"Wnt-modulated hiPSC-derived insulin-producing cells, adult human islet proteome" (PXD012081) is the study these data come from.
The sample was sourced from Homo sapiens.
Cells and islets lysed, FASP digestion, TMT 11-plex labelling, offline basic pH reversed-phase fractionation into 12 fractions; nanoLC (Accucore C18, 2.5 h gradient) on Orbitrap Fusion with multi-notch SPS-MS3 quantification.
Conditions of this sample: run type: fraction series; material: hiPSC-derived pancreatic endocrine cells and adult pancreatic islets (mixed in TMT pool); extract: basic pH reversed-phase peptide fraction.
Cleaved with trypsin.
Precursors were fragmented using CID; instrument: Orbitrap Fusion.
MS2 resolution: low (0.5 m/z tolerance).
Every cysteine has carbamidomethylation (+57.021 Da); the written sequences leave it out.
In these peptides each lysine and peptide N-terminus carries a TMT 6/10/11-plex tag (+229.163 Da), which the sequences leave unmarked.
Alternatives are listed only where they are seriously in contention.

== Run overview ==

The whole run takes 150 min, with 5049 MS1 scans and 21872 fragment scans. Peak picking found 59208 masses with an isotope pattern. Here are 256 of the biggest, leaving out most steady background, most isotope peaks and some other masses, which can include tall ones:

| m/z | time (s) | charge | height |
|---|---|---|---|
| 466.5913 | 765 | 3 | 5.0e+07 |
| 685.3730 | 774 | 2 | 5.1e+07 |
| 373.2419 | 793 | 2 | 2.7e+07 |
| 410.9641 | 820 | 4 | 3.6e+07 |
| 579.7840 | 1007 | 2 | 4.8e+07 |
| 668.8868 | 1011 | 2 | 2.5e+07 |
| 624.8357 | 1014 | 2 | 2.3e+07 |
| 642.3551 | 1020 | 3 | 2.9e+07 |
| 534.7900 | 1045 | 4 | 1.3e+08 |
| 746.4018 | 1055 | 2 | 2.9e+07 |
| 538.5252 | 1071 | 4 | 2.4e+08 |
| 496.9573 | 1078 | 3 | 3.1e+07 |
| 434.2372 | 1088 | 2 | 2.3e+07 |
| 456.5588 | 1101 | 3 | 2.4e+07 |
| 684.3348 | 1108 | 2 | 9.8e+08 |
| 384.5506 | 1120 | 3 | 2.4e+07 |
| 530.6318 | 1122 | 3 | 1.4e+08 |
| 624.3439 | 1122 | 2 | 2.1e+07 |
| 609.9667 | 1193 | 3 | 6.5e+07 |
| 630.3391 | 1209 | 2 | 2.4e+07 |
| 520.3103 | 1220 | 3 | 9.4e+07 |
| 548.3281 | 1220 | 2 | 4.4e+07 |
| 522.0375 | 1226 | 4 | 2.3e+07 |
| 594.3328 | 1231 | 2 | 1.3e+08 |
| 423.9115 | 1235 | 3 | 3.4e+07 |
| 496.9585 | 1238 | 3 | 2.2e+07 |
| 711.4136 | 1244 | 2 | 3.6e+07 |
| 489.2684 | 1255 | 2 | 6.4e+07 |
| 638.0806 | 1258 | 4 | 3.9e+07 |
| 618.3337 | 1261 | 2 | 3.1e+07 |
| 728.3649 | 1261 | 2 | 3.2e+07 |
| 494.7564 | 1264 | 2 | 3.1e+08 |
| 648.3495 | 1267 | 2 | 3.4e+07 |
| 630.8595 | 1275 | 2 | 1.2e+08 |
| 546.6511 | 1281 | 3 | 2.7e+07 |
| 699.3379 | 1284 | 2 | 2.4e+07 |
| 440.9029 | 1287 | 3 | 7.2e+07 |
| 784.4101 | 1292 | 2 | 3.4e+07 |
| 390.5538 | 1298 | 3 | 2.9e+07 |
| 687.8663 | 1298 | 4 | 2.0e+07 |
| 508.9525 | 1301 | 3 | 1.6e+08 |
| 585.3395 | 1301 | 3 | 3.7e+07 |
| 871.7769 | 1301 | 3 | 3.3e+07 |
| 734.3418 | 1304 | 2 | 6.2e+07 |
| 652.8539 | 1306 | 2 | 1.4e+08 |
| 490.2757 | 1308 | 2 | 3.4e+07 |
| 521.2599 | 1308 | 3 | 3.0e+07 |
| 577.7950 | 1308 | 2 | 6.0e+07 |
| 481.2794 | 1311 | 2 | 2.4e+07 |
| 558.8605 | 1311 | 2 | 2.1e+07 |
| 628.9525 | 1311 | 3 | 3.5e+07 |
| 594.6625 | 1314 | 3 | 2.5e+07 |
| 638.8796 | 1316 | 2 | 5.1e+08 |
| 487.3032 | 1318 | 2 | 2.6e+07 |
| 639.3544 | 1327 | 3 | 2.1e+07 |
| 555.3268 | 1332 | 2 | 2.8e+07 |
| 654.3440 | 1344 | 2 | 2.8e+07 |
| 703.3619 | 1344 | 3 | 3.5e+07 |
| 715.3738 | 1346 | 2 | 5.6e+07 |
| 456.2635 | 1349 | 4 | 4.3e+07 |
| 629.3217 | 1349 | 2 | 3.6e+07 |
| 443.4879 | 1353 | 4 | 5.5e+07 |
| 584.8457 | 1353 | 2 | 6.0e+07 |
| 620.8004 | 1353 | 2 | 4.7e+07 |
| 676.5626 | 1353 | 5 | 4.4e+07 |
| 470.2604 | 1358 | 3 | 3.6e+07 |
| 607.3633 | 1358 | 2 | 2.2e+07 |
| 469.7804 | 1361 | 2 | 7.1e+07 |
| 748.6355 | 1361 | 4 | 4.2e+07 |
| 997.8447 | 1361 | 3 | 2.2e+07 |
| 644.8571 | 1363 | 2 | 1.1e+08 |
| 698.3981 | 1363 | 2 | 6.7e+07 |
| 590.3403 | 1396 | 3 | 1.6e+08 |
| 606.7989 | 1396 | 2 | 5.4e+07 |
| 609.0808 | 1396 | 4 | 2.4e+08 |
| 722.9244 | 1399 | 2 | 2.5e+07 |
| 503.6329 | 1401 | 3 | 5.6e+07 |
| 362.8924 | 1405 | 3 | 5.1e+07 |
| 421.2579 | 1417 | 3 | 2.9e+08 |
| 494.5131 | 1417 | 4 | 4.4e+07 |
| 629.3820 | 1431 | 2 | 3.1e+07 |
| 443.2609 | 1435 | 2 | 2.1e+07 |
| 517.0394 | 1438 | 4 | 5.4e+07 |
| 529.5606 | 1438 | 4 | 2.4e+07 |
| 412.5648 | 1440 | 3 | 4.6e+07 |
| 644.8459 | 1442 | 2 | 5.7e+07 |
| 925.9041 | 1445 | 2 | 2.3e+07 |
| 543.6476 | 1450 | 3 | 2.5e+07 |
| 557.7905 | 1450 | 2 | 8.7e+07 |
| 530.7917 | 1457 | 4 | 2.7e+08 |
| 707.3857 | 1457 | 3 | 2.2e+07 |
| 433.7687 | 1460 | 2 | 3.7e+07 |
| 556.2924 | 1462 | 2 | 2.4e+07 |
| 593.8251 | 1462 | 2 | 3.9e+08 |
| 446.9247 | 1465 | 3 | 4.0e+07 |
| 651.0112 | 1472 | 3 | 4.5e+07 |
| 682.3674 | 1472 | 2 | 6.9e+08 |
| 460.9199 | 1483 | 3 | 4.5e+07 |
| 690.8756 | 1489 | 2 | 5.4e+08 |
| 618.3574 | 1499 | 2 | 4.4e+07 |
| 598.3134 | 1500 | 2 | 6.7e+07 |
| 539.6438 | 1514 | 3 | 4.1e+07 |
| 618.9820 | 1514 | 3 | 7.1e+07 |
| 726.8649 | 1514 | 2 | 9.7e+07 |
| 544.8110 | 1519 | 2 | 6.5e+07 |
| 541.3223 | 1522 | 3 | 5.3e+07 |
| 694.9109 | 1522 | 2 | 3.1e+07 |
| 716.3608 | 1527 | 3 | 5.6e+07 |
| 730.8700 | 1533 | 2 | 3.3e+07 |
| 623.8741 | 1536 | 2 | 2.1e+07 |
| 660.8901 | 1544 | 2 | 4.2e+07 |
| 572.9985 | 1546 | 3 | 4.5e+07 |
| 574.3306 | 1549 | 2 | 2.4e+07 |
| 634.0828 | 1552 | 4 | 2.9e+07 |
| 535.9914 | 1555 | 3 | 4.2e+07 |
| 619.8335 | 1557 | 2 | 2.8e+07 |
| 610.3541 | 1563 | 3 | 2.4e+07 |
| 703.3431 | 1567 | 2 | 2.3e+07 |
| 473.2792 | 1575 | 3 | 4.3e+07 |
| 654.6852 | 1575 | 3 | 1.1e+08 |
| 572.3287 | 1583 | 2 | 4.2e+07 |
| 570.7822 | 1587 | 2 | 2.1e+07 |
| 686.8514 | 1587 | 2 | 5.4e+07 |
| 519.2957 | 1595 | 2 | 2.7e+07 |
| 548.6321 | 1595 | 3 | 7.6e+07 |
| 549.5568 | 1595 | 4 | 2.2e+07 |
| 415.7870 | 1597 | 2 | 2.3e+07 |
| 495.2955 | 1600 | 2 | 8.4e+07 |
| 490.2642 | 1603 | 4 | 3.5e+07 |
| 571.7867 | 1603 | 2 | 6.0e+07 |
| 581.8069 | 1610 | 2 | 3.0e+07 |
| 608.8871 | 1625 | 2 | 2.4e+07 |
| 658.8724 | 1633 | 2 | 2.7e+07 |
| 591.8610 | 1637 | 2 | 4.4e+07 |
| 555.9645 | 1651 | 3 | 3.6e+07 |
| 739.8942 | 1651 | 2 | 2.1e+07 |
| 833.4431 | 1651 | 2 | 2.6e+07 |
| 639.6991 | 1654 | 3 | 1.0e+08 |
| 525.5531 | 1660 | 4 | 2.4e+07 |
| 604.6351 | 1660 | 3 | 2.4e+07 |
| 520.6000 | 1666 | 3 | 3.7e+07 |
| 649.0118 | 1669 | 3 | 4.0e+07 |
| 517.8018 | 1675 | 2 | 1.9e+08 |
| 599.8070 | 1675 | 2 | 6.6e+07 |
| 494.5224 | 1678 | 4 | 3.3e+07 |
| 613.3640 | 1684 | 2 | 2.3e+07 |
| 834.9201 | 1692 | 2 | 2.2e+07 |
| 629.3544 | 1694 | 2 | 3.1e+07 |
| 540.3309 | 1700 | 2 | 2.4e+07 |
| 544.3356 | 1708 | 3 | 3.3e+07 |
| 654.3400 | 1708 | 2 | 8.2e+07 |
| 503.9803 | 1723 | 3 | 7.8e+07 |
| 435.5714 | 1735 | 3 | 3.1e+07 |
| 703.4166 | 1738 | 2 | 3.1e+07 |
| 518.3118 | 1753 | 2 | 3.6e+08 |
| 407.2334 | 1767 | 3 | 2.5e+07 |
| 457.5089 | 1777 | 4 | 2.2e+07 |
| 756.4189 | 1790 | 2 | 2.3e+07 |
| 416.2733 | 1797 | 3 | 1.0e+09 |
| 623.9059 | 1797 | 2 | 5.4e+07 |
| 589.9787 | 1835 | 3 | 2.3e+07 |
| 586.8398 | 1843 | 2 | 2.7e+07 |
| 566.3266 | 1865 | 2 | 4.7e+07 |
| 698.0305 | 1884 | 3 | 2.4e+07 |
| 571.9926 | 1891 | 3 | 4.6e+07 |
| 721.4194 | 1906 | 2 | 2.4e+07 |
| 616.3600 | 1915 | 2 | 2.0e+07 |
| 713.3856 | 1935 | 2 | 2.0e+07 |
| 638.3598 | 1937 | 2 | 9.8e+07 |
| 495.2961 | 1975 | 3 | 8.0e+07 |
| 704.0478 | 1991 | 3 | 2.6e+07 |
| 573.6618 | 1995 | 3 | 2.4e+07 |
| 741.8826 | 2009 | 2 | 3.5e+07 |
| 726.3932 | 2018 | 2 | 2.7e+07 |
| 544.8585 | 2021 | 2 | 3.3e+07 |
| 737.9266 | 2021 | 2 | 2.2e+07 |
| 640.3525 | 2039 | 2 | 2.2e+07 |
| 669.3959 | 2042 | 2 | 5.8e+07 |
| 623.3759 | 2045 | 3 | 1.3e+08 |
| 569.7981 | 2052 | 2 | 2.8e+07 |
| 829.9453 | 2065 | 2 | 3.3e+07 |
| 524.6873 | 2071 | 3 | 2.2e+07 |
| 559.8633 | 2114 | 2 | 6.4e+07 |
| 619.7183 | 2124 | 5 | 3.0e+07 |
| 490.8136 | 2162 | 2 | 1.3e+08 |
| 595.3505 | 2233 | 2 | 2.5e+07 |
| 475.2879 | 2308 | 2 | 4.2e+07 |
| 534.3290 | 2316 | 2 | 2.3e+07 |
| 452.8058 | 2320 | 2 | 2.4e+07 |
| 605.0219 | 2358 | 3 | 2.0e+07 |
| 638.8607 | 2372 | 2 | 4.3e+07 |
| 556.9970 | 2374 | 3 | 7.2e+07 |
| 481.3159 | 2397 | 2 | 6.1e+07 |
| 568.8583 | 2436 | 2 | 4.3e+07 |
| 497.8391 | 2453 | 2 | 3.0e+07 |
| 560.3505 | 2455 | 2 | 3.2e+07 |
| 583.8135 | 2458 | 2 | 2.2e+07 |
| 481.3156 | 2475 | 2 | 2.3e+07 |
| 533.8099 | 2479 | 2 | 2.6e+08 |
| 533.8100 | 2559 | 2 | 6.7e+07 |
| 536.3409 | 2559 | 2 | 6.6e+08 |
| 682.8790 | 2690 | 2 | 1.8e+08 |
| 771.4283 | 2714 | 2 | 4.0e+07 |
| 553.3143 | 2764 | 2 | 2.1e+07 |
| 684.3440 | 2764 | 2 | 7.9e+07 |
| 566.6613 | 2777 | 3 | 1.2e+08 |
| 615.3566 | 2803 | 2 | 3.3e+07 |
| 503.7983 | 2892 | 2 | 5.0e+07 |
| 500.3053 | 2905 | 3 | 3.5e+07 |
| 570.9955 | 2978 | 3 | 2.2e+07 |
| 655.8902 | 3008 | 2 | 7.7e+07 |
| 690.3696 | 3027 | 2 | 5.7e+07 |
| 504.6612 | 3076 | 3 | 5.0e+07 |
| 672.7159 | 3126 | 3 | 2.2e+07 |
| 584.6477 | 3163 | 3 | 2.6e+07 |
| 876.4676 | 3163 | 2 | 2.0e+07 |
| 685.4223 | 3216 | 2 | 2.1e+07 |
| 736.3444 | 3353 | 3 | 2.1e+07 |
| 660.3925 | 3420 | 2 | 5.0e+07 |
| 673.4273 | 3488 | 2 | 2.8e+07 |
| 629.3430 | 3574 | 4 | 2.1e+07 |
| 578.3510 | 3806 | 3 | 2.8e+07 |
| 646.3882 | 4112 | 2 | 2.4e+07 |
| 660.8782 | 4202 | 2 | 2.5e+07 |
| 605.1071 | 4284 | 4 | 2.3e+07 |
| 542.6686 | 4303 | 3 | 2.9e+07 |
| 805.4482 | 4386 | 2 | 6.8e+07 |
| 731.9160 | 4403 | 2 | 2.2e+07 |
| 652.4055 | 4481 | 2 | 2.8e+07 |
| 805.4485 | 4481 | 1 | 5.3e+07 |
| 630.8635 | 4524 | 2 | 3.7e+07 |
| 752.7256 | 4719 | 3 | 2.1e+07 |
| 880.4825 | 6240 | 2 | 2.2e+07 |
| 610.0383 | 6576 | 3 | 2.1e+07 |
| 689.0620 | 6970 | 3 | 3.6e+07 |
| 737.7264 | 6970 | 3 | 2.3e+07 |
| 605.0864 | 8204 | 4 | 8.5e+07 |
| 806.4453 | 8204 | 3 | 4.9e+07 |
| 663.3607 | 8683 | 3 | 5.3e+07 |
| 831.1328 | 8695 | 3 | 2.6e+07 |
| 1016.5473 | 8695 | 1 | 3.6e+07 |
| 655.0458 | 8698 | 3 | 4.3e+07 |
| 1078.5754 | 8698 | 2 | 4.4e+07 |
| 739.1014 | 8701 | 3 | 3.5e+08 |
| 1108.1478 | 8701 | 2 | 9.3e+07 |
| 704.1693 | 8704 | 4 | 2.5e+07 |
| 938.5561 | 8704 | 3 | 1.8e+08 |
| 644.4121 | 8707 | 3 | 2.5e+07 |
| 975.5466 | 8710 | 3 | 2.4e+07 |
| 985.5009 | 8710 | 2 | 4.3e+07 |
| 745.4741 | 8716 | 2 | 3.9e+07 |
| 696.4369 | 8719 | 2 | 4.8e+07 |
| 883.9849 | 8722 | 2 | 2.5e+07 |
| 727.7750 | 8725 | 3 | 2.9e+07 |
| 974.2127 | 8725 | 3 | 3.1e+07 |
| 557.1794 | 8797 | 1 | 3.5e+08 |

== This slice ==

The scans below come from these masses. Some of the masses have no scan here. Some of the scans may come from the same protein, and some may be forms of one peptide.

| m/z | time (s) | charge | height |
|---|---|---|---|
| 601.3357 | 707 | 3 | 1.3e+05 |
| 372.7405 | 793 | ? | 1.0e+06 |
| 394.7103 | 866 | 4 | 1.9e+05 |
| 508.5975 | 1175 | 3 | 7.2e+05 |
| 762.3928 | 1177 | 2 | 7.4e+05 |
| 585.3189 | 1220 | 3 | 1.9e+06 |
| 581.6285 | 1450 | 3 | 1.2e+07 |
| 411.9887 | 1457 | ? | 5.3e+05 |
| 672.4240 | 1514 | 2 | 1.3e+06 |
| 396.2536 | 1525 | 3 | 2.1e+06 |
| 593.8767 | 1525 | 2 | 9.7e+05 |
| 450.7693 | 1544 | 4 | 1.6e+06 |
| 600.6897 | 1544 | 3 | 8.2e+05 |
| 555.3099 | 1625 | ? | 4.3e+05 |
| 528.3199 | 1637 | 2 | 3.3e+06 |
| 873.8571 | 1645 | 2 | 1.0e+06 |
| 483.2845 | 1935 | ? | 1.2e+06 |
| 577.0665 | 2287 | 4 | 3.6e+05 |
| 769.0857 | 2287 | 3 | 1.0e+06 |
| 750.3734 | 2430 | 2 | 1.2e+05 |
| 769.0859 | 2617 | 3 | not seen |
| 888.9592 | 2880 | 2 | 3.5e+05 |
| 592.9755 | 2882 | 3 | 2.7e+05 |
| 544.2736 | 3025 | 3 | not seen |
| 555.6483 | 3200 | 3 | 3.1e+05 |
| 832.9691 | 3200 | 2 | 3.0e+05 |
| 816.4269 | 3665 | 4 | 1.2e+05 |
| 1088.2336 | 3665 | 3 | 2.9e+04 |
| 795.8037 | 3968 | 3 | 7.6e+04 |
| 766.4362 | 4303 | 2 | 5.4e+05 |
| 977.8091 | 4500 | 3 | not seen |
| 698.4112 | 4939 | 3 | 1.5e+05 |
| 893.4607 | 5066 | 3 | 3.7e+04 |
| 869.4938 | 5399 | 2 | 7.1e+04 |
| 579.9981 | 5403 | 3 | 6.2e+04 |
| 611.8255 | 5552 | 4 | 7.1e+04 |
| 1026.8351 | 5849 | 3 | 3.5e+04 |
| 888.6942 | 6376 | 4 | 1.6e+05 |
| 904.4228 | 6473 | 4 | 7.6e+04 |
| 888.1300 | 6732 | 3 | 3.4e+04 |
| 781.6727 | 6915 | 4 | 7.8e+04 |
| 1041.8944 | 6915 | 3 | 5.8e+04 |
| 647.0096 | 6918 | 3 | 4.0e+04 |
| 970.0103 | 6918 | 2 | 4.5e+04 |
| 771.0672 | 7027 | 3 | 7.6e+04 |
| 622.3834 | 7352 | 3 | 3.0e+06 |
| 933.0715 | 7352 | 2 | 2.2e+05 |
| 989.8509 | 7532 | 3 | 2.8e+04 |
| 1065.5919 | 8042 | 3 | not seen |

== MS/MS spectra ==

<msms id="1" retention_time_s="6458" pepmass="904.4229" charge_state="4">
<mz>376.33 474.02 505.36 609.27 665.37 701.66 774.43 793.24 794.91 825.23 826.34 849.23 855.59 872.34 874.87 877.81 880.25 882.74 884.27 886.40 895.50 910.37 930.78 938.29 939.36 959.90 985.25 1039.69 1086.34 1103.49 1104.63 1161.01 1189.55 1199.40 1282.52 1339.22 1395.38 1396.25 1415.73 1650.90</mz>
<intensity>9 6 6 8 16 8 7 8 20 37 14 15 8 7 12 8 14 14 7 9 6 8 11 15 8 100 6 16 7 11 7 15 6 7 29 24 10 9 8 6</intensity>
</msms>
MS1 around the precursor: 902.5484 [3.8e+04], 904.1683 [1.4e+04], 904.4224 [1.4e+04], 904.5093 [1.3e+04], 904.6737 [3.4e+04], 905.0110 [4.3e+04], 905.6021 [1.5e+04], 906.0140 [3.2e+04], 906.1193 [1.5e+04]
Best hit: KEDDPN[Deamidated]EDWCAVCQNGGELLCCEK
Match confidence: likely
Other possibilities: KEDDPNEDWCAVCQN[Deamidated]GGELLCCEK (long shot)
Peak assignments (top candidate): 376.33 y1; 474.02 b4++; 505.36 y2; 665.37 y3; 701.66 b8++; 794.91 b9++; 825.23 y4; 826.34 y4 isotope; 849.23 y12++; 874.87 b10++; 910.37 b11++; 938.29 y5; 939.36 y5 isotope; 959.90 b12++; 1039.69 b13++; 1161.01 b15++; 1189.55 b16++; 1282.52 b18++; 1339.22 b19++; 1395.38 b20++

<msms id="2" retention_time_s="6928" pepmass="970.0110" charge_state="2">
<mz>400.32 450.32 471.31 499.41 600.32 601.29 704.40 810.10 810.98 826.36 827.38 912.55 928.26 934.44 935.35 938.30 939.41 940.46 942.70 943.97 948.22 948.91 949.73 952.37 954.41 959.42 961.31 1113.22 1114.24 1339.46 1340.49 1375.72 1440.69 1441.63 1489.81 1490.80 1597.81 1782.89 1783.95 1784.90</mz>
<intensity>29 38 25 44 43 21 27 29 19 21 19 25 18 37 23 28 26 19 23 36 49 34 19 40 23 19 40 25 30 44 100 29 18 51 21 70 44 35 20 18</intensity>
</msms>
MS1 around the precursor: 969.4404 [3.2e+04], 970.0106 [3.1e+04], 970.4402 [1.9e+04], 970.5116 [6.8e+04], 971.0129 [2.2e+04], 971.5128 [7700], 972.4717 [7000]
Best hit: LGVTPEGQSYLDQFR
Match confidence: very likely
Peak assignments: 400.32 b2; 450.32 y3; 471.31 a3; 499.41 b3; 600.32 b4; 601.29 b4 isotope; 826.36 b6; 928.26 y7; 961.31 parent-H2O++; 1339.46 y11; 1440.69 y12; 1489.81 b12

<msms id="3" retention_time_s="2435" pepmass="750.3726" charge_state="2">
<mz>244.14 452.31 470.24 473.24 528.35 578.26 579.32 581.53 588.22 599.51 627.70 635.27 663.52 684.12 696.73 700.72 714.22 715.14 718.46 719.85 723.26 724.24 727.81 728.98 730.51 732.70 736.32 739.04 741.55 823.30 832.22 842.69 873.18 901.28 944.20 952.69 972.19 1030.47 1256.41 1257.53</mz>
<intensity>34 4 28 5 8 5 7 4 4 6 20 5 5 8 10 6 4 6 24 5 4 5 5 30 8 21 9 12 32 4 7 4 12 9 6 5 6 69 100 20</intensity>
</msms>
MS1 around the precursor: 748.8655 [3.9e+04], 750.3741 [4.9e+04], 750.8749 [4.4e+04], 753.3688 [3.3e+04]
Best hit: GLQVGGCEPEPQ
Match confidence: near certain
Peak assignments: 244.14 y2; 452.31 y4-H2O; 470.24 y4; 528.35 b3; 723.26 b6-H2O; 741.55 parent-H2O++; 873.18 y8; 901.28 b7; 1030.47 b8; 1256.41 b10; 1257.53 b10 isotope

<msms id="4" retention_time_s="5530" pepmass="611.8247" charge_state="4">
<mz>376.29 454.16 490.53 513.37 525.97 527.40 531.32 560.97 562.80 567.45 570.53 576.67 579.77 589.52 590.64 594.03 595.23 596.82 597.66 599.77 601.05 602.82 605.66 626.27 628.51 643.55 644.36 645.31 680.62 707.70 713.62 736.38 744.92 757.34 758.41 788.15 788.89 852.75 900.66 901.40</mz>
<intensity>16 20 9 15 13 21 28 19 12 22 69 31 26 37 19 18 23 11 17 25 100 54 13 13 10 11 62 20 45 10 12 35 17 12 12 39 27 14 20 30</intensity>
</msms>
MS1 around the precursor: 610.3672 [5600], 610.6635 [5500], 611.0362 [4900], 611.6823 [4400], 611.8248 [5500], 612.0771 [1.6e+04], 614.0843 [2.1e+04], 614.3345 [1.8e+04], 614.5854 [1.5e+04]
Best hit: DVSLPQSEHKEPWFMR
Match confidence: near certain
Peak assignments: 454.16 y8+++; 513.37 b3-H2O; 531.32 b3; 570.53 b11+++; 601.05 y12+++; 602.82 b12+++ or b9-H2O++; 644.36 b4; 645.31 b4 isotope; 680.62 y8++; 736.38 y5; 744.92 y9++; 788.15 y10++; 852.75 y11++; 901.40 y12++

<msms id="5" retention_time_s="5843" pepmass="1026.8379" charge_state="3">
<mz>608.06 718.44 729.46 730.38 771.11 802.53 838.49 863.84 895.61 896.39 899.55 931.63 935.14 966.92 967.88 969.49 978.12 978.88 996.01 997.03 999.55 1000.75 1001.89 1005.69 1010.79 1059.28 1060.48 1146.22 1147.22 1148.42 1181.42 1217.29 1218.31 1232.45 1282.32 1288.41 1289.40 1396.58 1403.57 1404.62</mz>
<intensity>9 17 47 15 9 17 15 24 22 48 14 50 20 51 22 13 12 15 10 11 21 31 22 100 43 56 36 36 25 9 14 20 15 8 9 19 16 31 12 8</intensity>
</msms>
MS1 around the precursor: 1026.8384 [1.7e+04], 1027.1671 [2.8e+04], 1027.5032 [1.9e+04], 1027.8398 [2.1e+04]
Best hit: MKPPAACAGDM[Oxidation]ADAASPCSVVNDLR
Match confidence: very likely
Peak assignments: 718.44 b2; 729.46 b10++; 838.49 b12++; 896.39 b13++; 931.63 b14++; 966.92 b15++; 1010.79 b16++; 1059.28 y9; 1060.48 y9 isotope; 1146.22 y10; 1147.22 y10 isotope; 1181.42 y23++; 1217.29 y11; 1218.31 y11 isotope; 1232.45 b20++; 1288.41 y12; 1289.40 y12 isotope; 1396.58 b23++; 1403.57 y13; 1404.62 y13 isotope

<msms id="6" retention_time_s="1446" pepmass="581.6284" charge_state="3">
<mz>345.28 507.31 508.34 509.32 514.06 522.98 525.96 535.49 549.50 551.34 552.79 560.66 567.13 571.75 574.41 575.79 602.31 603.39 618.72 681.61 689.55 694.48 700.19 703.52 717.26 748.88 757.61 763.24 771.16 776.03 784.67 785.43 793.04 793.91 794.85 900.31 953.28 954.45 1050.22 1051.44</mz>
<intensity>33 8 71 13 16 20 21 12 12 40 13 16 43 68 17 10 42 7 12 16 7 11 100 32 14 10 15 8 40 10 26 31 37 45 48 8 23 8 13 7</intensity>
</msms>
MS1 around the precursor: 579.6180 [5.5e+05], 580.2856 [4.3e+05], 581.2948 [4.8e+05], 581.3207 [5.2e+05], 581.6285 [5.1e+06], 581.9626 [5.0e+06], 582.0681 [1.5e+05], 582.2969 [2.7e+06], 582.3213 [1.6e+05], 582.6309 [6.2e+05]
Best hit: DYAPPPRDYTYR
Match confidence: near certain
Peak assignments: 345.28 b1; 508.34 b2; 509.32 b2 isotope; 514.06 b7++; 551.34 a3; 571.75 b8++; 575.79 parent-H2O+++; 602.31 y4; 603.39 y4 isotope; 618.72 y10++; 694.48 b10-H2O++; 700.19 y11++; 703.52 b10++; 717.26 y5; 776.03 b11-H2O++

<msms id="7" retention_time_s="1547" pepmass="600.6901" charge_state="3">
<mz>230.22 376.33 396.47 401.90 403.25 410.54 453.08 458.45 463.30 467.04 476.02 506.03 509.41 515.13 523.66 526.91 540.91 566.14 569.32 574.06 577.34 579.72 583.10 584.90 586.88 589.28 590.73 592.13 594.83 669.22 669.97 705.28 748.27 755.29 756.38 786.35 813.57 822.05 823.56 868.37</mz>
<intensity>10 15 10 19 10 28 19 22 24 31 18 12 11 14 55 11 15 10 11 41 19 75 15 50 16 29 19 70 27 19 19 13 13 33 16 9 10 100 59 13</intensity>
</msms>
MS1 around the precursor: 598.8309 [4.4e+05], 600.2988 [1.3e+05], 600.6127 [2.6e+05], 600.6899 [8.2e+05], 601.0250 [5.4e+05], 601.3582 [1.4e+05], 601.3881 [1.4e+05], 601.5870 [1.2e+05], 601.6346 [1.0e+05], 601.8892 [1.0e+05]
Best hit: ARHPQLLYESK
Match confidence: near certain
Peak assignments: 376.33 y1; 410.54 b5++; 463.30 y2; 467.04 b6++; 523.66 b7++; 577.34 b3-NH3; 592.13 y3; 669.22 b9++; 755.29 y4; 756.38 y4 isotope; 868.37 y5

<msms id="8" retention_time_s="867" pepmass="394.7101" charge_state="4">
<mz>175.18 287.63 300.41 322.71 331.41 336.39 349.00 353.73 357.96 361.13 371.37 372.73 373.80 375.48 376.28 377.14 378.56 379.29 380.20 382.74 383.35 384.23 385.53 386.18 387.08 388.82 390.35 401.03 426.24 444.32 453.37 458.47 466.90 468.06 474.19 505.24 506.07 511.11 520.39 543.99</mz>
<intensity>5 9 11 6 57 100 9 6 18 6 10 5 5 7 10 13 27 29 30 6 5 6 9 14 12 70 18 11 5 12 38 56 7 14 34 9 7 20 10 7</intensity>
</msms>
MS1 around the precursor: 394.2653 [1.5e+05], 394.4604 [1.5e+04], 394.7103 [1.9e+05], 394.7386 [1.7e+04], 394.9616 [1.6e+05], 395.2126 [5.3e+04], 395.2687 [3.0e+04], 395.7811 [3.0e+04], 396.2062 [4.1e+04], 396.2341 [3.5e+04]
Best hit: RGLDEDRGSWR
Match confidence: near certain
Peak assignments: 175.18 y1; 331.41 y5++; 336.39 b4++; 361.13 y2; 377.14 b8+++; 386.18 b1; 388.82 y6++; 390.35 parent-H2O++++; 401.03 b5++; 426.24 b2-NH3; 453.37 y7++; 458.47 b6++; 505.24 y4; 511.11 y8++

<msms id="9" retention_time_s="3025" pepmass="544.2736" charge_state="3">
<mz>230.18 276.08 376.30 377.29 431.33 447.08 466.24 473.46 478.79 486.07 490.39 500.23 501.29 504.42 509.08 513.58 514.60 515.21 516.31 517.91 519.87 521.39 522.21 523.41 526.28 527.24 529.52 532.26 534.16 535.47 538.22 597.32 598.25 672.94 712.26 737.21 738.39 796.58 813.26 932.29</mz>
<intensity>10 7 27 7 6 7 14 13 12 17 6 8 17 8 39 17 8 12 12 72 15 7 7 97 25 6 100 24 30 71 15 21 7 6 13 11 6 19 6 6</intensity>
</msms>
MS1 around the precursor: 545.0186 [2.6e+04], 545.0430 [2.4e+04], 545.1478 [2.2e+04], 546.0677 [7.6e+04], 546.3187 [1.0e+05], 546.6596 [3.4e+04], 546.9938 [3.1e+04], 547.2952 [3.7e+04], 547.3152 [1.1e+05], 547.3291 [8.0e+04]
Best hit: VHMPM[Oxidation]DCINIR
Match confidence: very likely
Peak assignments: 466.24 b2; 478.79 b6++; 515.21 y4; 517.91 y8++; 538.22 parent-H2O+++; 597.32 b3; 598.25 b3 isotope

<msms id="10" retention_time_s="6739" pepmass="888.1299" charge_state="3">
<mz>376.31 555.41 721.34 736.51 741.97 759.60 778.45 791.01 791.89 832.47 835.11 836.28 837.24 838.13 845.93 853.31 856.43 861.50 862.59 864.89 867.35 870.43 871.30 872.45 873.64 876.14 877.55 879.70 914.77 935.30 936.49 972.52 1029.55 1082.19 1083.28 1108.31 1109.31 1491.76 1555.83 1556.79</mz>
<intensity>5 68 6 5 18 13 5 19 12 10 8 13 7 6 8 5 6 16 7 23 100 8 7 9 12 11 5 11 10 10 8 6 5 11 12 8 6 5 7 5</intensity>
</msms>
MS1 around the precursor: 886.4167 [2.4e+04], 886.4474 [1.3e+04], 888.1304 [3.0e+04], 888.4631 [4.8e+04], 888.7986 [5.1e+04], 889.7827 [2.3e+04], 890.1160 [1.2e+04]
Best hit: KFMQDPM[Oxidation]EVFVDDETK
Match confidence: likely
Other possibilities: KFM[Oxidation]QDPMEVFVDDETK (long shot)
Peak assignments (top candidate): 376.31 y1; 721.34 y4; 791.01 b9++; 835.11 y12++; 836.28 y5; 837.24 y5 isotope; 864.89 b10++; 935.30 y6; 1082.19 y7; 1108.31 b5; 1109.31 b5 isotope

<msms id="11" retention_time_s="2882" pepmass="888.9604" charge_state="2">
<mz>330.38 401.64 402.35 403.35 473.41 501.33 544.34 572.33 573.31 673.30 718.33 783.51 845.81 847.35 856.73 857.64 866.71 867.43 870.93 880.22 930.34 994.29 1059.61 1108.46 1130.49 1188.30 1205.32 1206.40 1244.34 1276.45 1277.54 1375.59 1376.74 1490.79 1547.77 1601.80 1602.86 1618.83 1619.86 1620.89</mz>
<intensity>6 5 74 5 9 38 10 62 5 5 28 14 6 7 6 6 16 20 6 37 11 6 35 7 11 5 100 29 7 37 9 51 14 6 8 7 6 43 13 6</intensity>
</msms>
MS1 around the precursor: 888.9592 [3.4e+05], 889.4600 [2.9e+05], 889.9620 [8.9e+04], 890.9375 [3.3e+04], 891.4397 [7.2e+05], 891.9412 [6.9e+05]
Best hit: GDVAPNFEANTTVGR
Match confidence: near certain
Peak assignments: 402.35 b2; 403.35 b2 isotope; 473.41 a3; 501.33 b3; 544.34 a4; 572.33 b4; 573.31 b4 isotope; 718.33 y7; 783.51 b6; 847.35 y8; 880.22 parent-H2O++; 930.34 b7; 994.29 y9; 1059.61 b8; 1108.46 y10; 1130.49 b9; 1188.30 y11-NH3; 1205.32 y11; 1206.40 y11 isotope; 1244.34 b10; 1276.45 y12; 1277.54 y12 isotope; 1375.59 y13; 1376.74 y13 isotope; 1490.79 y14

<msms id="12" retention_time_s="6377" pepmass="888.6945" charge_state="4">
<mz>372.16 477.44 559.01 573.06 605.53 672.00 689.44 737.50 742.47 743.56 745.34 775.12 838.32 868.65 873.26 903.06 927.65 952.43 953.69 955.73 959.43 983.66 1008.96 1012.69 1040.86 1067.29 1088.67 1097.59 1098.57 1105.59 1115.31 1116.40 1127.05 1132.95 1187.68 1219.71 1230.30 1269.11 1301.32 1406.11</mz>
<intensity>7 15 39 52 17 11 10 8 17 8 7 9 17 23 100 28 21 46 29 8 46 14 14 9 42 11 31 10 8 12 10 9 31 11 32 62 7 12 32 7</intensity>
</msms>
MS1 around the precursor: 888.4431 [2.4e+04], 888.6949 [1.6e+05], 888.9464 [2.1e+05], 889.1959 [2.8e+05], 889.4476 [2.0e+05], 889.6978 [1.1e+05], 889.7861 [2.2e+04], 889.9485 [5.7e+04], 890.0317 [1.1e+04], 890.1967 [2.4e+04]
Best hit: WTTAPKPTM[Oxidation]ADELYNQDYPIHSVEDR
Match confidence: near certain
Peak assignments: 372.16 y6++; 605.53 y5; 689.44 b4; 742.47 y6; 743.56 y6 isotope; 745.34 b9++; 838.32 b11++; 952.43 y8; 959.43 b13++; 1040.86 b14++; 1088.67 b24+++ or b15-H2O++; 1127.05 b25+++; 1406.11 b20++

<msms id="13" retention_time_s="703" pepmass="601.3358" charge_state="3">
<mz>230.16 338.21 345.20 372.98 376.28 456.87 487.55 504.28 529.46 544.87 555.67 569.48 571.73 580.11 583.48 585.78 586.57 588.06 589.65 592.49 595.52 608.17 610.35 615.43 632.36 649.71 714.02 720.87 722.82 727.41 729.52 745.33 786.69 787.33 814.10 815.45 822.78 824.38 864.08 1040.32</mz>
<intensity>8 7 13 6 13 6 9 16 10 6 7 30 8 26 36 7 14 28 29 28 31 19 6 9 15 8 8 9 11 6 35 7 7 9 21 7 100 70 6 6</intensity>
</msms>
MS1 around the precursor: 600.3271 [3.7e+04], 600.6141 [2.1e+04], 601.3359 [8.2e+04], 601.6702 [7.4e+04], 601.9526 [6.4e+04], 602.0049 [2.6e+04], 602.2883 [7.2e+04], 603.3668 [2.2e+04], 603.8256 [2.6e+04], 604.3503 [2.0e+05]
Best hit: DQDRGQQLQQK
Match confidence: near certain
Peak assignments: 345.20 b1; 376.28 y1; 504.28 y2; 529.46 b7++; 585.78 b8++; 595.52 parent-H2O+++; 608.17 y8++; 615.43 y3-NH3; 632.36 y3; 649.71 b9++; 714.02 b10++; 720.87 y10-NH3++ or y10-H2O++; 729.52 y10++; 745.33 y4

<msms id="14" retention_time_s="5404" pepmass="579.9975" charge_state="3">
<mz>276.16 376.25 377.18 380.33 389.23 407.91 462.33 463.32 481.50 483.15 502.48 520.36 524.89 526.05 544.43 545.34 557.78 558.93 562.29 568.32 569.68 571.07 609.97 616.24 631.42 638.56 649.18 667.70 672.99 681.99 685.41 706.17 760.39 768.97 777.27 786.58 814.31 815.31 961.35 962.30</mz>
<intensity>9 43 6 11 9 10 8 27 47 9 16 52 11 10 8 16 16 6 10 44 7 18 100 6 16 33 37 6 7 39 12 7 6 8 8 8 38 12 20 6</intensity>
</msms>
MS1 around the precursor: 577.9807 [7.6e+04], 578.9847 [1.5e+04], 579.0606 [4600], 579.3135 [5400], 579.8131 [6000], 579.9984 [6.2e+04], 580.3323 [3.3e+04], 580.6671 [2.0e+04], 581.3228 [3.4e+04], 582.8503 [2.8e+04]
Best hit: LTLQEFQEGSK
Match confidence: near certain
Peak assignments: 376.25 y1; 377.18 y1 isotope; 380.33 y5-H2O++; 389.23 y5++; 407.91 b5++; 463.32 y2; 481.50 b6++; 520.36 y3; 545.34 b7++; 609.97 b8++; 631.42 y4-H2O; 638.56 b9++; 649.18 y4; 672.99 b10-H2O++; 681.99 b10++; 685.41 b4; 760.39 y5-NH3; 777.27 y5; 814.31 b5; 815.31 b5 isotope; 961.35 b6; 962.30 b6 isotope

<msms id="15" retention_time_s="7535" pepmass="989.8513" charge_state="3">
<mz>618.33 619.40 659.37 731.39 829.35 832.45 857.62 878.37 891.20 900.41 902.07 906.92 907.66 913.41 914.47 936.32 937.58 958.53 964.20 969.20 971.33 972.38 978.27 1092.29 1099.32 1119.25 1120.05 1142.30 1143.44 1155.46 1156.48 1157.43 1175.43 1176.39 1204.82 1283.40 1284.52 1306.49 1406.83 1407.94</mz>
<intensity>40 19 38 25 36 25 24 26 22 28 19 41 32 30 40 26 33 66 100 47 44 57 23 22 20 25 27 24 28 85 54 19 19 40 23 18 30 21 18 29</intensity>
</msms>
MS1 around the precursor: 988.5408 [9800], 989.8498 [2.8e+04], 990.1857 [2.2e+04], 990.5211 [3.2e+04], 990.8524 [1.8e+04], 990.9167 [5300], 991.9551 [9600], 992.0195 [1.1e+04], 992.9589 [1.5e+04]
Best hit: SNLDLQLEYGQGHQGGYFLGANK
Match confidence: very likely
Peak assignments: 618.33 y4; 619.40 y4 isotope; 659.37 b4; 731.39 y5; 878.37 y6; 900.41 b6; 906.92 b14++; 913.41 y15++; 964.20 b16++; 978.27 y16++; 1119.25 b18++; 1142.30 b8; 1155.46 y9 or y19++; 1175.43 b19++; 1283.40 y10

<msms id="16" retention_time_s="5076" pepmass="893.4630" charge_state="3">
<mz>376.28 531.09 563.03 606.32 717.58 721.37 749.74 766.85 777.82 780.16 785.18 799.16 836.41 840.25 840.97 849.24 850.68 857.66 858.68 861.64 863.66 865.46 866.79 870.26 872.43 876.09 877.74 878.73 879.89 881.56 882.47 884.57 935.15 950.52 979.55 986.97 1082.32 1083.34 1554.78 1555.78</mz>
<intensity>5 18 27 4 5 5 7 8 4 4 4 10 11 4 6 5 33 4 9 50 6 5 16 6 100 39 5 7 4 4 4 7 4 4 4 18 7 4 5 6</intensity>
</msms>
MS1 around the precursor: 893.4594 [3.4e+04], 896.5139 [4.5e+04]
Best hit: KFM[Oxidation]QDPM[Oxidation]EVFVDDETK
Match confidence: near certain
Peak assignments: 376.28 y1; 563.03 b5++; 606.32 y3; 717.58 b2-NH3; 721.37 y4; 777.82 y11++; 799.16 b9++; 836.41 y5; 872.43 b10++; 881.56 b3; 979.55 b12++; 1554.78 y11; 1555.78 y11 isotope

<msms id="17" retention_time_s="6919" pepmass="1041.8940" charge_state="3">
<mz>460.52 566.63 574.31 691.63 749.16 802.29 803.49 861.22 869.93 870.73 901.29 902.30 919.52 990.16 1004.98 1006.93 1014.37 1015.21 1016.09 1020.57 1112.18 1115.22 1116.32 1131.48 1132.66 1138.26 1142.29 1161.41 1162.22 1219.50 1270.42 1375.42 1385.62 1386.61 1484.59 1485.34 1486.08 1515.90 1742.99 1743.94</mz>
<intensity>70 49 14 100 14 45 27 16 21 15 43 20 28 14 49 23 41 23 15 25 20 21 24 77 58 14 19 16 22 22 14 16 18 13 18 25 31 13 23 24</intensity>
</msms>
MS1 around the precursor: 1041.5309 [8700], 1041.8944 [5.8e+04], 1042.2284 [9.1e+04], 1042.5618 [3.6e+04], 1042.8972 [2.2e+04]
Best hit: ESQIDVLQQDELDSYPDSVKK
Match confidence: near certain
Peak assignments: 460.52 y4++; 566.63 y6++; 574.31 b3; 691.63 y8++; 802.29 b5; 803.49 b5 isotope; 869.93 y11++; 901.29 b6; 902.30 b6 isotope; 919.52 y4; 1014.37 b7; 1015.21 b7 isotope; 1112.18 y15++; 1131.48 y6; 1132.66 y6 isotope; 1142.29 b8; 1161.41 y16++; 1219.50 y17++; 1270.42 b9; 1385.62 b10; 1386.61 b10 isotope

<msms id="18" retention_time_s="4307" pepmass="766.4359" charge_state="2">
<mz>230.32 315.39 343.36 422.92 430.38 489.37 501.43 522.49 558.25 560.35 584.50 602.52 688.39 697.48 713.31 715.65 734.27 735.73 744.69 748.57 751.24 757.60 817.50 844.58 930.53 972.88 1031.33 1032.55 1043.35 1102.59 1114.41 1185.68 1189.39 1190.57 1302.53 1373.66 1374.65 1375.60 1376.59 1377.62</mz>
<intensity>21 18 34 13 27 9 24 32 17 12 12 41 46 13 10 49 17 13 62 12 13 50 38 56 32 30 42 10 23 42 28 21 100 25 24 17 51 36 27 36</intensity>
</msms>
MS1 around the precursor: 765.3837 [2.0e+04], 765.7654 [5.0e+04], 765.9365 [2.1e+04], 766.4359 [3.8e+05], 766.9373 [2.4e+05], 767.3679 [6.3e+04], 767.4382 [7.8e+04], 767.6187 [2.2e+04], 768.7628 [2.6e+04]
Best hit: LSATLEQAAATAR
Match confidence: near certain
Peak assignments: 315.39 a1; 343.36 b1; 430.38 b2; 489.37 y5; 501.43 b3; 560.35 y6; 584.50 b4-H2O; 602.52 b4; 688.39 y7; 697.48 b5-H2O; 715.65 b5; 757.60 parent-H2O++; 817.50 y8; 844.58 b6; 930.53 y9; 1031.33 y10; 1102.59 y11; 1185.68 b10; 1189.39 y12; 1190.57 y12 isotope

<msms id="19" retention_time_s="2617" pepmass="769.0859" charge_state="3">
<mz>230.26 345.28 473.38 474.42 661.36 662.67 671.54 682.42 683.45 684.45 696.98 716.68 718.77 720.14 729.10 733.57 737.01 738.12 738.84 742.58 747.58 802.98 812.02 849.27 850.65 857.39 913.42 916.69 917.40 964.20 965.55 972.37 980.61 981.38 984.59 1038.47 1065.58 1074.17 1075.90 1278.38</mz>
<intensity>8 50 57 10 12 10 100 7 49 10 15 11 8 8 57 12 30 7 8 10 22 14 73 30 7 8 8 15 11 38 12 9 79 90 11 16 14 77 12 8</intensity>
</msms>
Best hit: N[Deamidated]SCAADDKATEPLPK
Match confidence: very likely
Peak assignments: 345.28 b1; 473.38 y2; 474.42 y2 isotope; 661.36 b8++; 662.67 y8-H2O++; 671.54 y8++; 683.45 y4; 684.45 y4 isotope; 696.98 b9++; 720.14 y9-H2O++; 729.10 y9++; 747.58 b10++; 802.98 b11-H2O++; 812.02 b11++; 849.27 b6; 857.39 y12++; 913.42 y6; 916.69 b13++; 964.20 b7; 965.55 b14++; 981.38 y14++; 984.59 y7

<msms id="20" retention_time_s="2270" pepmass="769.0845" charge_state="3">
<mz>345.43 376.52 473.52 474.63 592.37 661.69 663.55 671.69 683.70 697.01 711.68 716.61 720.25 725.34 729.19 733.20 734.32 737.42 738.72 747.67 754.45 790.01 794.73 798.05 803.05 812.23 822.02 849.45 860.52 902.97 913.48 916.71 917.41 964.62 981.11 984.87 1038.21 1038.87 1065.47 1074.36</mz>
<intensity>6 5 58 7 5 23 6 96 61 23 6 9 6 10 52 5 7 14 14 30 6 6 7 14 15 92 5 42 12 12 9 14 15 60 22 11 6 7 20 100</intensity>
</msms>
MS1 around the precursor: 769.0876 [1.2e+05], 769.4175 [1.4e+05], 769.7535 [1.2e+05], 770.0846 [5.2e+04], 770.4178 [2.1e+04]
Same precursor as scan 19, but 6 min earlier. Recurring here: scan 19's b11++, y2, y4, y6, y7, y8++, y9++ and y14++.
Best hit: N[Deamidated]SCAADDKATEPLPK
Match confidence: near certain
Peak assignments: 345.43 b1; 376.52 y1; 473.52 y2; 474.63 y2 isotope; 592.37 b3; 661.69 b8++; 663.55 b4; 671.69 y8++; 683.70 y4; 697.01 b9++; 716.61 b5-H2O; 720.25 y9-H2O++; 729.19 y9++; 734.32 b5; 738.72 b10-H2O++; 747.67 b10++; 794.73 y5-H2O; 803.05 b11-H2O++; 812.23 b11++; 822.02 y11++; 849.45 b6; 860.52 b12++; 913.48 y6; 917.41 b13++; 964.62 b7; 981.11 y14++; 984.87 y7

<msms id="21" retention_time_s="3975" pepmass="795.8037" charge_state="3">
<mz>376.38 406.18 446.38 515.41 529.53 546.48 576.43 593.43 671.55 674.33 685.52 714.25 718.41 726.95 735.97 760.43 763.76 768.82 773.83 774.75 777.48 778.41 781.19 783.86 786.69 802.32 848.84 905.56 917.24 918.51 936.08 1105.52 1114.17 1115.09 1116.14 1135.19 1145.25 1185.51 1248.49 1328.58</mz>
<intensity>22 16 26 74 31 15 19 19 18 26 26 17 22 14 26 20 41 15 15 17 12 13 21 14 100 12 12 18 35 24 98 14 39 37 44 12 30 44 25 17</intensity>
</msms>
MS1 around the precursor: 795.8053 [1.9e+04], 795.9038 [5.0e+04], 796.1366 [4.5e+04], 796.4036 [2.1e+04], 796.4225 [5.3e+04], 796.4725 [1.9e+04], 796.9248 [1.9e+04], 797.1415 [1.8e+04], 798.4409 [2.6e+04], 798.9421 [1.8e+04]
Best hit: GLN[Deamidated]GQKPSGATEPITVK
Match confidence: very likely
Peak assignments: 376.38 y1; 515.41 b3; 529.53 b6++; 576.43 y3; 671.55 y4-H2O; 685.52 b10++; 726.95 b11-H2O++; 735.97 b11++; 786.69 y5; 905.56 b14++; 936.08 y14++

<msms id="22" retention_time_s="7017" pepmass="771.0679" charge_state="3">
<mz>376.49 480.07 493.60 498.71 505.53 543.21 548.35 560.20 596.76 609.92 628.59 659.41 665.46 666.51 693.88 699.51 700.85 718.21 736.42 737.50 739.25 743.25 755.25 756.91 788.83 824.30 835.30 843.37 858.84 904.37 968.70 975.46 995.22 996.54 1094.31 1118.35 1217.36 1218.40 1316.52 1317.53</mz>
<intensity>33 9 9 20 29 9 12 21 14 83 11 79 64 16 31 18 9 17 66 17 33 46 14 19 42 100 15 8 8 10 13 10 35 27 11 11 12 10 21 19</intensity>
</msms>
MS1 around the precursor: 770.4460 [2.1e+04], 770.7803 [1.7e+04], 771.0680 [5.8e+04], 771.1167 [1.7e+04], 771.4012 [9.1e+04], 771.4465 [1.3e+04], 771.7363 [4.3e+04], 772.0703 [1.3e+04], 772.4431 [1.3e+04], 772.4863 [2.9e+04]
Best hit: ILTAAGSCDVVCVACEK
Match confidence: near certain
Peak assignments: 376.49 y1; 493.60 b8-H2O++; 505.53 y2; 560.20 b9++; 628.59 b4; 665.46 y3; 666.51 y3 isotope; 699.51 b5; 736.42 y4; 737.50 y4 isotope; 739.25 b12++; 788.83 b13++; 824.30 b14++; 835.30 y5; 843.37 b7; 904.37 b15++; 968.70 b16++; 995.22 y6

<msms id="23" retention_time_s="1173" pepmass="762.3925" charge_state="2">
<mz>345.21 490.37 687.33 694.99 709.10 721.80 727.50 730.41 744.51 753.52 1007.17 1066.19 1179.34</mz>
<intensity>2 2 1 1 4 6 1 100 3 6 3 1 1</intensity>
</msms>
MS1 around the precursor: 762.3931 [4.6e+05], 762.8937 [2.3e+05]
Best hit: DLGNM[Oxidation]EENK
Match confidence: very likely
Peak assignments: 490.37 y2; 730.41 y4-H2O; 753.52 parent-H2O++

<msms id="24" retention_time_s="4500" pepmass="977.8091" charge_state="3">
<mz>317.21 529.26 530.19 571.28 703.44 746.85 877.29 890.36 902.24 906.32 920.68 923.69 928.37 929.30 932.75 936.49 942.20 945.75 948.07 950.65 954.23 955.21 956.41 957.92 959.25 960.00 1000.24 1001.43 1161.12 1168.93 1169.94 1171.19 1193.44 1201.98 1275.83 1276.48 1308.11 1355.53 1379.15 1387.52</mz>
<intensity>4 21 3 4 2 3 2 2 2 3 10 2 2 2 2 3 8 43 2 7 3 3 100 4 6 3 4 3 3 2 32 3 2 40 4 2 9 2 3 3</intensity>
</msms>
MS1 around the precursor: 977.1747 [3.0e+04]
Best hit: GISCM[Oxidation]NTTLSESPFKCDPDAAR
Match confidence: very likely
Peak assignments: 317.21 y3; 529.26 y5; 530.19 y5 isotope; 746.85 y11++; 890.36 b6-H2O; 1201.98 b17++; 1308.11 b19++; 1379.15 b21++

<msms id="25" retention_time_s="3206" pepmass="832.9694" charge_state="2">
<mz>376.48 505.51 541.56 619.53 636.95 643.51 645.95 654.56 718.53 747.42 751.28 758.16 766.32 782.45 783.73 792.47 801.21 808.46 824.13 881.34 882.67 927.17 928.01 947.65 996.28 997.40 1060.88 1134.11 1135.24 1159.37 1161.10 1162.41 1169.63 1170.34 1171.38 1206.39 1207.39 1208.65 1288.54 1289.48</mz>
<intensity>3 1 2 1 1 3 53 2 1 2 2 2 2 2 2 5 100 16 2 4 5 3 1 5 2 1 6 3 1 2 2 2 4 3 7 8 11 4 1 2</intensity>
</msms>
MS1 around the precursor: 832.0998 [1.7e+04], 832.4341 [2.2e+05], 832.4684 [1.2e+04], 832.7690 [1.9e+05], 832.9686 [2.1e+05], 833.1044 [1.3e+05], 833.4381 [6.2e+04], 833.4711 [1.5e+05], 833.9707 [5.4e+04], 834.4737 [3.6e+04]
Best hit: M[Oxidation]EVISLQNEK
Match confidence: very likely
Peak assignments: 376.48 y1; 619.53 y3; 947.65 y6; 1060.88 y7

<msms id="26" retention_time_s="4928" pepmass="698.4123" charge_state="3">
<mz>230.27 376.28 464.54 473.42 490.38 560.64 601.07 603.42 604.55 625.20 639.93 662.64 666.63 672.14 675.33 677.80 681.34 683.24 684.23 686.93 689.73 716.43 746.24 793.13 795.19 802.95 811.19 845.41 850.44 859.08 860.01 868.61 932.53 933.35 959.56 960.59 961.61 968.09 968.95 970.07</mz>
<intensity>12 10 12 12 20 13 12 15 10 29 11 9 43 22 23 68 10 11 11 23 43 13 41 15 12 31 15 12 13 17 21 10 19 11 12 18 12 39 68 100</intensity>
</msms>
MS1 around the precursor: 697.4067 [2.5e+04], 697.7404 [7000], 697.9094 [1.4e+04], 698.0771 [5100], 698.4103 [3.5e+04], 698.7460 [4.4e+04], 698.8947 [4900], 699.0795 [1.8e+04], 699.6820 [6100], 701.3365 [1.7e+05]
Best hit: FQQEKEELINK
Match confidence: near certain
Peak assignments: 376.28 y1; 490.38 y2; 560.64 b5++; 603.42 y3; 625.20 b6++; 666.63 y7++; 689.73 b7++; 716.43 y4; 746.24 b8++; 795.19 y9++; 802.95 b9++; 845.41 y5; 859.08 y10++

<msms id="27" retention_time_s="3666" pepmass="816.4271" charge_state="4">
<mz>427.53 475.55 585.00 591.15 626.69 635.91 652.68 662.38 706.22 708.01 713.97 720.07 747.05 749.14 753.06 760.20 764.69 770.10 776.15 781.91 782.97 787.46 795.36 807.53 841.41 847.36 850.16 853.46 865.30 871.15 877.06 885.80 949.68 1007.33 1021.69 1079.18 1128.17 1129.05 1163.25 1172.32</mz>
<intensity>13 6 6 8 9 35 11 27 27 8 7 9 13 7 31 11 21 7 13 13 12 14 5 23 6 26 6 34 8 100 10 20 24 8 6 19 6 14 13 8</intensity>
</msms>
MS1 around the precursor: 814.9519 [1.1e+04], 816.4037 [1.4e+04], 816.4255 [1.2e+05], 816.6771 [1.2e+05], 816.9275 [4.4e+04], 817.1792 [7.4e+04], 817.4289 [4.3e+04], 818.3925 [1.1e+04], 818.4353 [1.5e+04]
Best hit: KGGSYTQAASSDSAQGSDVSLTACKV
Match confidence: near certain
Peak assignments: 475.55 y2; 591.15 b7++; 626.69 b8++; 706.22 y4; 749.14 b11++; 807.53 y5; 850.16 b13++; 885.80 b14++; 949.68 b15++; 1007.33 y7; 1021.69 b17++; 1079.18 b18++; 1129.05 b19++; 1163.25 b20-H2O++; 1172.32 b20++

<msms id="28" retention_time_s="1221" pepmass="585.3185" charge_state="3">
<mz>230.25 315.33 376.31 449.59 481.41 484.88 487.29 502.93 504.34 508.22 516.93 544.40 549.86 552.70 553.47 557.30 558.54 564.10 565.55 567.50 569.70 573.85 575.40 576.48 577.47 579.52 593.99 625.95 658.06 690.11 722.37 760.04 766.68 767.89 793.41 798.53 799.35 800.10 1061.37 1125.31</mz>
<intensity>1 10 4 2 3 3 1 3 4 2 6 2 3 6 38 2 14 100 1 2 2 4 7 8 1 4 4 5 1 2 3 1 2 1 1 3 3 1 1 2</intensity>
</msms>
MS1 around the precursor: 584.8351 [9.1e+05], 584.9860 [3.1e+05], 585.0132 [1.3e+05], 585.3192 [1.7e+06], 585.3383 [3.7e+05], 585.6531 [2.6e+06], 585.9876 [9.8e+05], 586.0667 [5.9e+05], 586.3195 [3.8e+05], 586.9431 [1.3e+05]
Best hit: RQDM[Oxidation]ANAFAQK
Match confidence: near certain
Peak assignments: 315.33 b3++; 376.31 y1; 504.34 y2; 516.93 b7++; 558.54 y3-NH3; 575.40 y3; 579.52 parent-H2O+++; 625.95 b9++; 722.37 y4

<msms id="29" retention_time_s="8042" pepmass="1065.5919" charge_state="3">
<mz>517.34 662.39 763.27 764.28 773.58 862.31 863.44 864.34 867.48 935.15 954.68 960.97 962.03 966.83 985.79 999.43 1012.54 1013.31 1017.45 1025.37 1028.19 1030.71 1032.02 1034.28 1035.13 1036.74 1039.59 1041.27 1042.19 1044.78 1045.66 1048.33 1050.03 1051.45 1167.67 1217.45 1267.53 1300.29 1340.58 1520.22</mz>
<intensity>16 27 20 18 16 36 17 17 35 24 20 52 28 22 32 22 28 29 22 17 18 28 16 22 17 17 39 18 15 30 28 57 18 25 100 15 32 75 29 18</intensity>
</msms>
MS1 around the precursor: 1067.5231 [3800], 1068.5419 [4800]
Best hit: ATDFVVPGPGKVEITYTPSDGTQK
Match confidence: very likely
Peak assignments: 517.34 b3; 662.39 y4; 763.27 b5; 862.31 b6; 863.44 b6 isotope; 864.34 y6; 935.15 b14++; 985.79 b15++; 1013.31 y14++; 1041.27 y15++; 1267.53 b20++

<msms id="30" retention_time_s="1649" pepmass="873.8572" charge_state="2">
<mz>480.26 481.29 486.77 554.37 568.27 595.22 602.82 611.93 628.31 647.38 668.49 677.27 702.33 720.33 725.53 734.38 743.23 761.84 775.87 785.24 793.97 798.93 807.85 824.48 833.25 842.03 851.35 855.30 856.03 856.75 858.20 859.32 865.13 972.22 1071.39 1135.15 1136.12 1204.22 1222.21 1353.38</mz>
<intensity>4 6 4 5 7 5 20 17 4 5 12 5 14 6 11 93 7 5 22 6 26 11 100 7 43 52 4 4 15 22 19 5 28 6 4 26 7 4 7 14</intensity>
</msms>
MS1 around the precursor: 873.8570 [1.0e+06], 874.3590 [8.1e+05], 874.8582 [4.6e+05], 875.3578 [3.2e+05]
Best hit: GGHM[Oxidation]DDGGYSMNFN
Match confidence: near certain
Peak assignments: 481.29 b3; 602.82 b10-H2O++; 611.93 y5; 628.31 b4; 702.33 y12++; 734.38 b12++; 743.23 b5; 807.85 b13++; 858.20 b6; 859.32 b6 isotope; 972.22 b8; 1135.15 b9; 1136.12 b9 isotope; 1204.22 b10-H2O; 1222.21 b10; 1353.38 b11

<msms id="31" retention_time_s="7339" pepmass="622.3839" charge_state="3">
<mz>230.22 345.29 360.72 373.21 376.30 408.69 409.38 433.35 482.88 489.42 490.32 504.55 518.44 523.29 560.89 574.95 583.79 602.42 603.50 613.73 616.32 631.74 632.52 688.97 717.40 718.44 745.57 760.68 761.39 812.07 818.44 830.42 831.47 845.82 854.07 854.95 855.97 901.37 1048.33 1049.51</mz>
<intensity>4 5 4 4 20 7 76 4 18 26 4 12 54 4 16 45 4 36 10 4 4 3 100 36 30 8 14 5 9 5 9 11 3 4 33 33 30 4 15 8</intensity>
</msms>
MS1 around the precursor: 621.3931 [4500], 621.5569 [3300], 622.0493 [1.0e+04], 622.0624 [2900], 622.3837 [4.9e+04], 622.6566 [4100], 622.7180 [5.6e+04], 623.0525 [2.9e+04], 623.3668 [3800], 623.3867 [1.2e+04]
Best hit: DKDFAIDIIK
Match confidence: near certain
Peak assignments: 345.29 b1; 376.30 y1; 409.38 b3++; 482.88 b4++; 489.42 y2; 490.32 y2 isotope; 518.44 b5++; 574.95 b6++; 602.42 y3; 603.50 y3 isotope; 632.52 b7++; 688.97 b8++; 717.40 y4; 718.44 y4 isotope; 745.57 b9++; 761.39 y9++; 830.42 y5; 831.47 y5 isotope

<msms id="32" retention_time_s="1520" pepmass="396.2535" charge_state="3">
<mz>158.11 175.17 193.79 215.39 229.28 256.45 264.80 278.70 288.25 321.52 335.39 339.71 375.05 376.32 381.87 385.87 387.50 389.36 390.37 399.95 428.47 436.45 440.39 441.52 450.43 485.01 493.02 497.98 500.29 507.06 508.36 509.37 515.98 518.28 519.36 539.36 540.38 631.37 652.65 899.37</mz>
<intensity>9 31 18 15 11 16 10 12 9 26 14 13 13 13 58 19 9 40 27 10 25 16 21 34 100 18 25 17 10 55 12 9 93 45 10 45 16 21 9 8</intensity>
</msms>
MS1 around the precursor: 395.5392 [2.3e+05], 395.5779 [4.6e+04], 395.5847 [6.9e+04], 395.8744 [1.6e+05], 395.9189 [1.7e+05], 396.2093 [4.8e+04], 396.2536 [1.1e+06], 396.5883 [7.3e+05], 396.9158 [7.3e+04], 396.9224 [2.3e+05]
Best hit: RAVLETIR
Match confidence: near certain
Peak assignments: 158.11 y1-NH3; 175.17 y1; 193.79 b1++; 229.28 b2++; 278.70 b3++; 288.25 y2; 335.39 b4++; 389.36 y3; 399.95 b5++; 441.52 b6-H2O++; 450.43 b6++; 497.98 b7-H2O++; 500.29 y4-H2O; 507.06 b7++; 518.28 y4; 519.36 y4 isotope; 539.36 b3-NH3; 540.38 b3-NH3 isotope; 631.37 y5; 899.37 b6

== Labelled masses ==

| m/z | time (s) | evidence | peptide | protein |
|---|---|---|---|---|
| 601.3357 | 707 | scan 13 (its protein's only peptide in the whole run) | DQDRGQQLQQK | SCRN2 (rests on one peptide) |
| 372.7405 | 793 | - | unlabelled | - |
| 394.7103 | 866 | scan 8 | RGLDEDRGSWR | EIF3A |
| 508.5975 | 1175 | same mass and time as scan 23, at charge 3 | DLGNM[Oxidation]EENK | ALCAM |
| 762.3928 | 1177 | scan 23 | DLGNM[Oxidation]EENK | ALCAM |
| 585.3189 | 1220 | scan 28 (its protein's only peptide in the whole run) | RQDM[Oxidation]ANAFAQK | ELMO2 (rests on one peptide) |
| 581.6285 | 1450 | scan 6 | DYAPPPRDYTYR | RBMX (or a close relative) |
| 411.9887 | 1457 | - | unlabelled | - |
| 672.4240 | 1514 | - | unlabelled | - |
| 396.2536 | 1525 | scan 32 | RAVLETIR | RRP12 |
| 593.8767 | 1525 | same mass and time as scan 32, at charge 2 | RAVLETIR | RRP12 |
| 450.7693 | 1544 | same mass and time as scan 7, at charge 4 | ARHPQLLYESK | CSNK1A1 |
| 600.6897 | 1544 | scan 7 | ARHPQLLYESK | CSNK1A1 |
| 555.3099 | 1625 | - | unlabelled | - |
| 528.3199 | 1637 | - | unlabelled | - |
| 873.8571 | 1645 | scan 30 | GGHM[Oxidation]DDGGYSMNFN | RBMX (or a close relative) |
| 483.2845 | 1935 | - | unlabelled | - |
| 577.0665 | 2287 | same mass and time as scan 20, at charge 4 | N[Deamidated]SCAADDKATEPLPK | GATM |
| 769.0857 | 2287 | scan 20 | N[Deamidated]SCAADDKATEPLPK | GATM |
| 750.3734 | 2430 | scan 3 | GLQVGGCEPEPQ | THOP1 |
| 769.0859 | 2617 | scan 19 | N[Deamidated]SCAADDKATEPLPK | GATM |
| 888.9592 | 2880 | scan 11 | GDVAPNFEANTTVGR | PRDX6 |
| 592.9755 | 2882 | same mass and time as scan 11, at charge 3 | GDVAPNFEANTTVGR | PRDX6 |
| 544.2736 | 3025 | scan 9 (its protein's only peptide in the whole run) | VHMPM[Oxidation]DCINIR | PLEKHB2 (rests on one peptide) |
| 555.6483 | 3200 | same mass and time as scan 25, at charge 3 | M[Oxidation]EVISLQNEK | RAD50 |
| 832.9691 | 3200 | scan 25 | M[Oxidation]EVISLQNEK | RAD50 |
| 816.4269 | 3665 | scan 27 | KGGSYTQAASSDSAQGSDVSLTACKV | HLA-A |
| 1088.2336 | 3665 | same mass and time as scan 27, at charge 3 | KGGSYTQAASSDSAQGSDVSLTACKV | HLA-A |
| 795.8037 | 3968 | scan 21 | GLN[Deamidated]GQKPSGATEPITVK | ELAVL4 |
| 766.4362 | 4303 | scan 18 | LSATLEQAAATAR | EPPK1 |
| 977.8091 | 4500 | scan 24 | GISCM[Oxidation]NTTLSESPFKCDPDAAR | PPA1 |
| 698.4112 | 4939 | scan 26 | FQQEKEELINK | RAD50 |
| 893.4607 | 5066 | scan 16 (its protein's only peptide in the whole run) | KFM[Oxidation]QDPM[Oxidation]EVFVDDETK | DDX39A (rests on one peptide) |
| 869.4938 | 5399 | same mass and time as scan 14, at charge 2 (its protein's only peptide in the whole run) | LTLQEFQEGSK | NCS1 (rests on one peptide) |
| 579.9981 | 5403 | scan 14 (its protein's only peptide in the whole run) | LTLQEFQEGSK | NCS1 (rests on one peptide) |
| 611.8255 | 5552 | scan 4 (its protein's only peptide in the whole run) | DVSLPQSEHKEPWFMR | GDAP1L1 (rests on one peptide) |
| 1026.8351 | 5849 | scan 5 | MKPPAACAGDM[Oxidation]ADAASPCSVVNDLR | THOP1 |
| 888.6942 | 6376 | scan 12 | WTTAPKPTM[Oxidation]ADELYNQDYPIHSVEDR | GATM |
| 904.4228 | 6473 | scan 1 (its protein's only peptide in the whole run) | KEDDPN[Deamidated]EDWCAVCQNGGELLCCEK (uncertain) | TRIM24 (rests on one peptide) |
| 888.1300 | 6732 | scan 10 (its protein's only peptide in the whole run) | KFMQDPM[Oxidation]EVFVDDETK (site uncertain) | DDX39A (rests on one peptide) |
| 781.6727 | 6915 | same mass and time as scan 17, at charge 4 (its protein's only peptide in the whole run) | ESQIDVLQQDELDSYPDSVKK | NECTIN3 (rests on one peptide) |
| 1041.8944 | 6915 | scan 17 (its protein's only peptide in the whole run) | ESQIDVLQQDELDSYPDSVKK | NECTIN3 (rests on one peptide) |
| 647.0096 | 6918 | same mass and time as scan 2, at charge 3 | LGVTPEGQSYLDQFR | WASHC4 |
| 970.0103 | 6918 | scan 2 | LGVTPEGQSYLDQFR | WASHC4 |
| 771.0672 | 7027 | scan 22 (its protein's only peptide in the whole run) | ILTAAGSCDVVCVACEK | HIRA (rests on one peptide) |
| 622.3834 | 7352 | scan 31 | DKDFAIDIIK | PPA1 |
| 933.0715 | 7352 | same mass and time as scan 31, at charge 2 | DKDFAIDIIK | PPA1 |
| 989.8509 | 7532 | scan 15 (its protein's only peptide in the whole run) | SNLDLQLEYGQGHQGGYFLGANK | MAP4K3 (rests on one peptide) |
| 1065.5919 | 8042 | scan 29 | ATDFVVPGPGKVEITYTPSDGTQK | IDH1 |

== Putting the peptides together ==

- Scans 3 and 5: 2 peptides of Thimet oligopeptidase (THOP1, P52888). These scans cover residues 1-25 and 676-687 of its 689 residues.
- Scans 6 and 30: 2 peptides of RNA-binding motif protein, X chromosome (RBMX, P38159). These scans cover residues 126-139 and 233-244 of its 391 residues. Each could also come from a close relative.
- Scans 12, 19 and 20: 2 peptides of Glycine amidinotransferase, mitochondrial (GATM, P50440). These scans cover residues 48-62 and 210-235 of its 423 residues.
- Scans 24 and 31: 2 peptides of Inorganic pyrophosphatase (PPA1, Q15181). These scans cover residues 212-221 and 239-260 of its 289 residues.
- Scans 25 and 26: 2 peptides of DNA repair protein RAD50 (RAD50, Q92878). These scans cover residues 502-511 and 922-932 of its 1312 residues.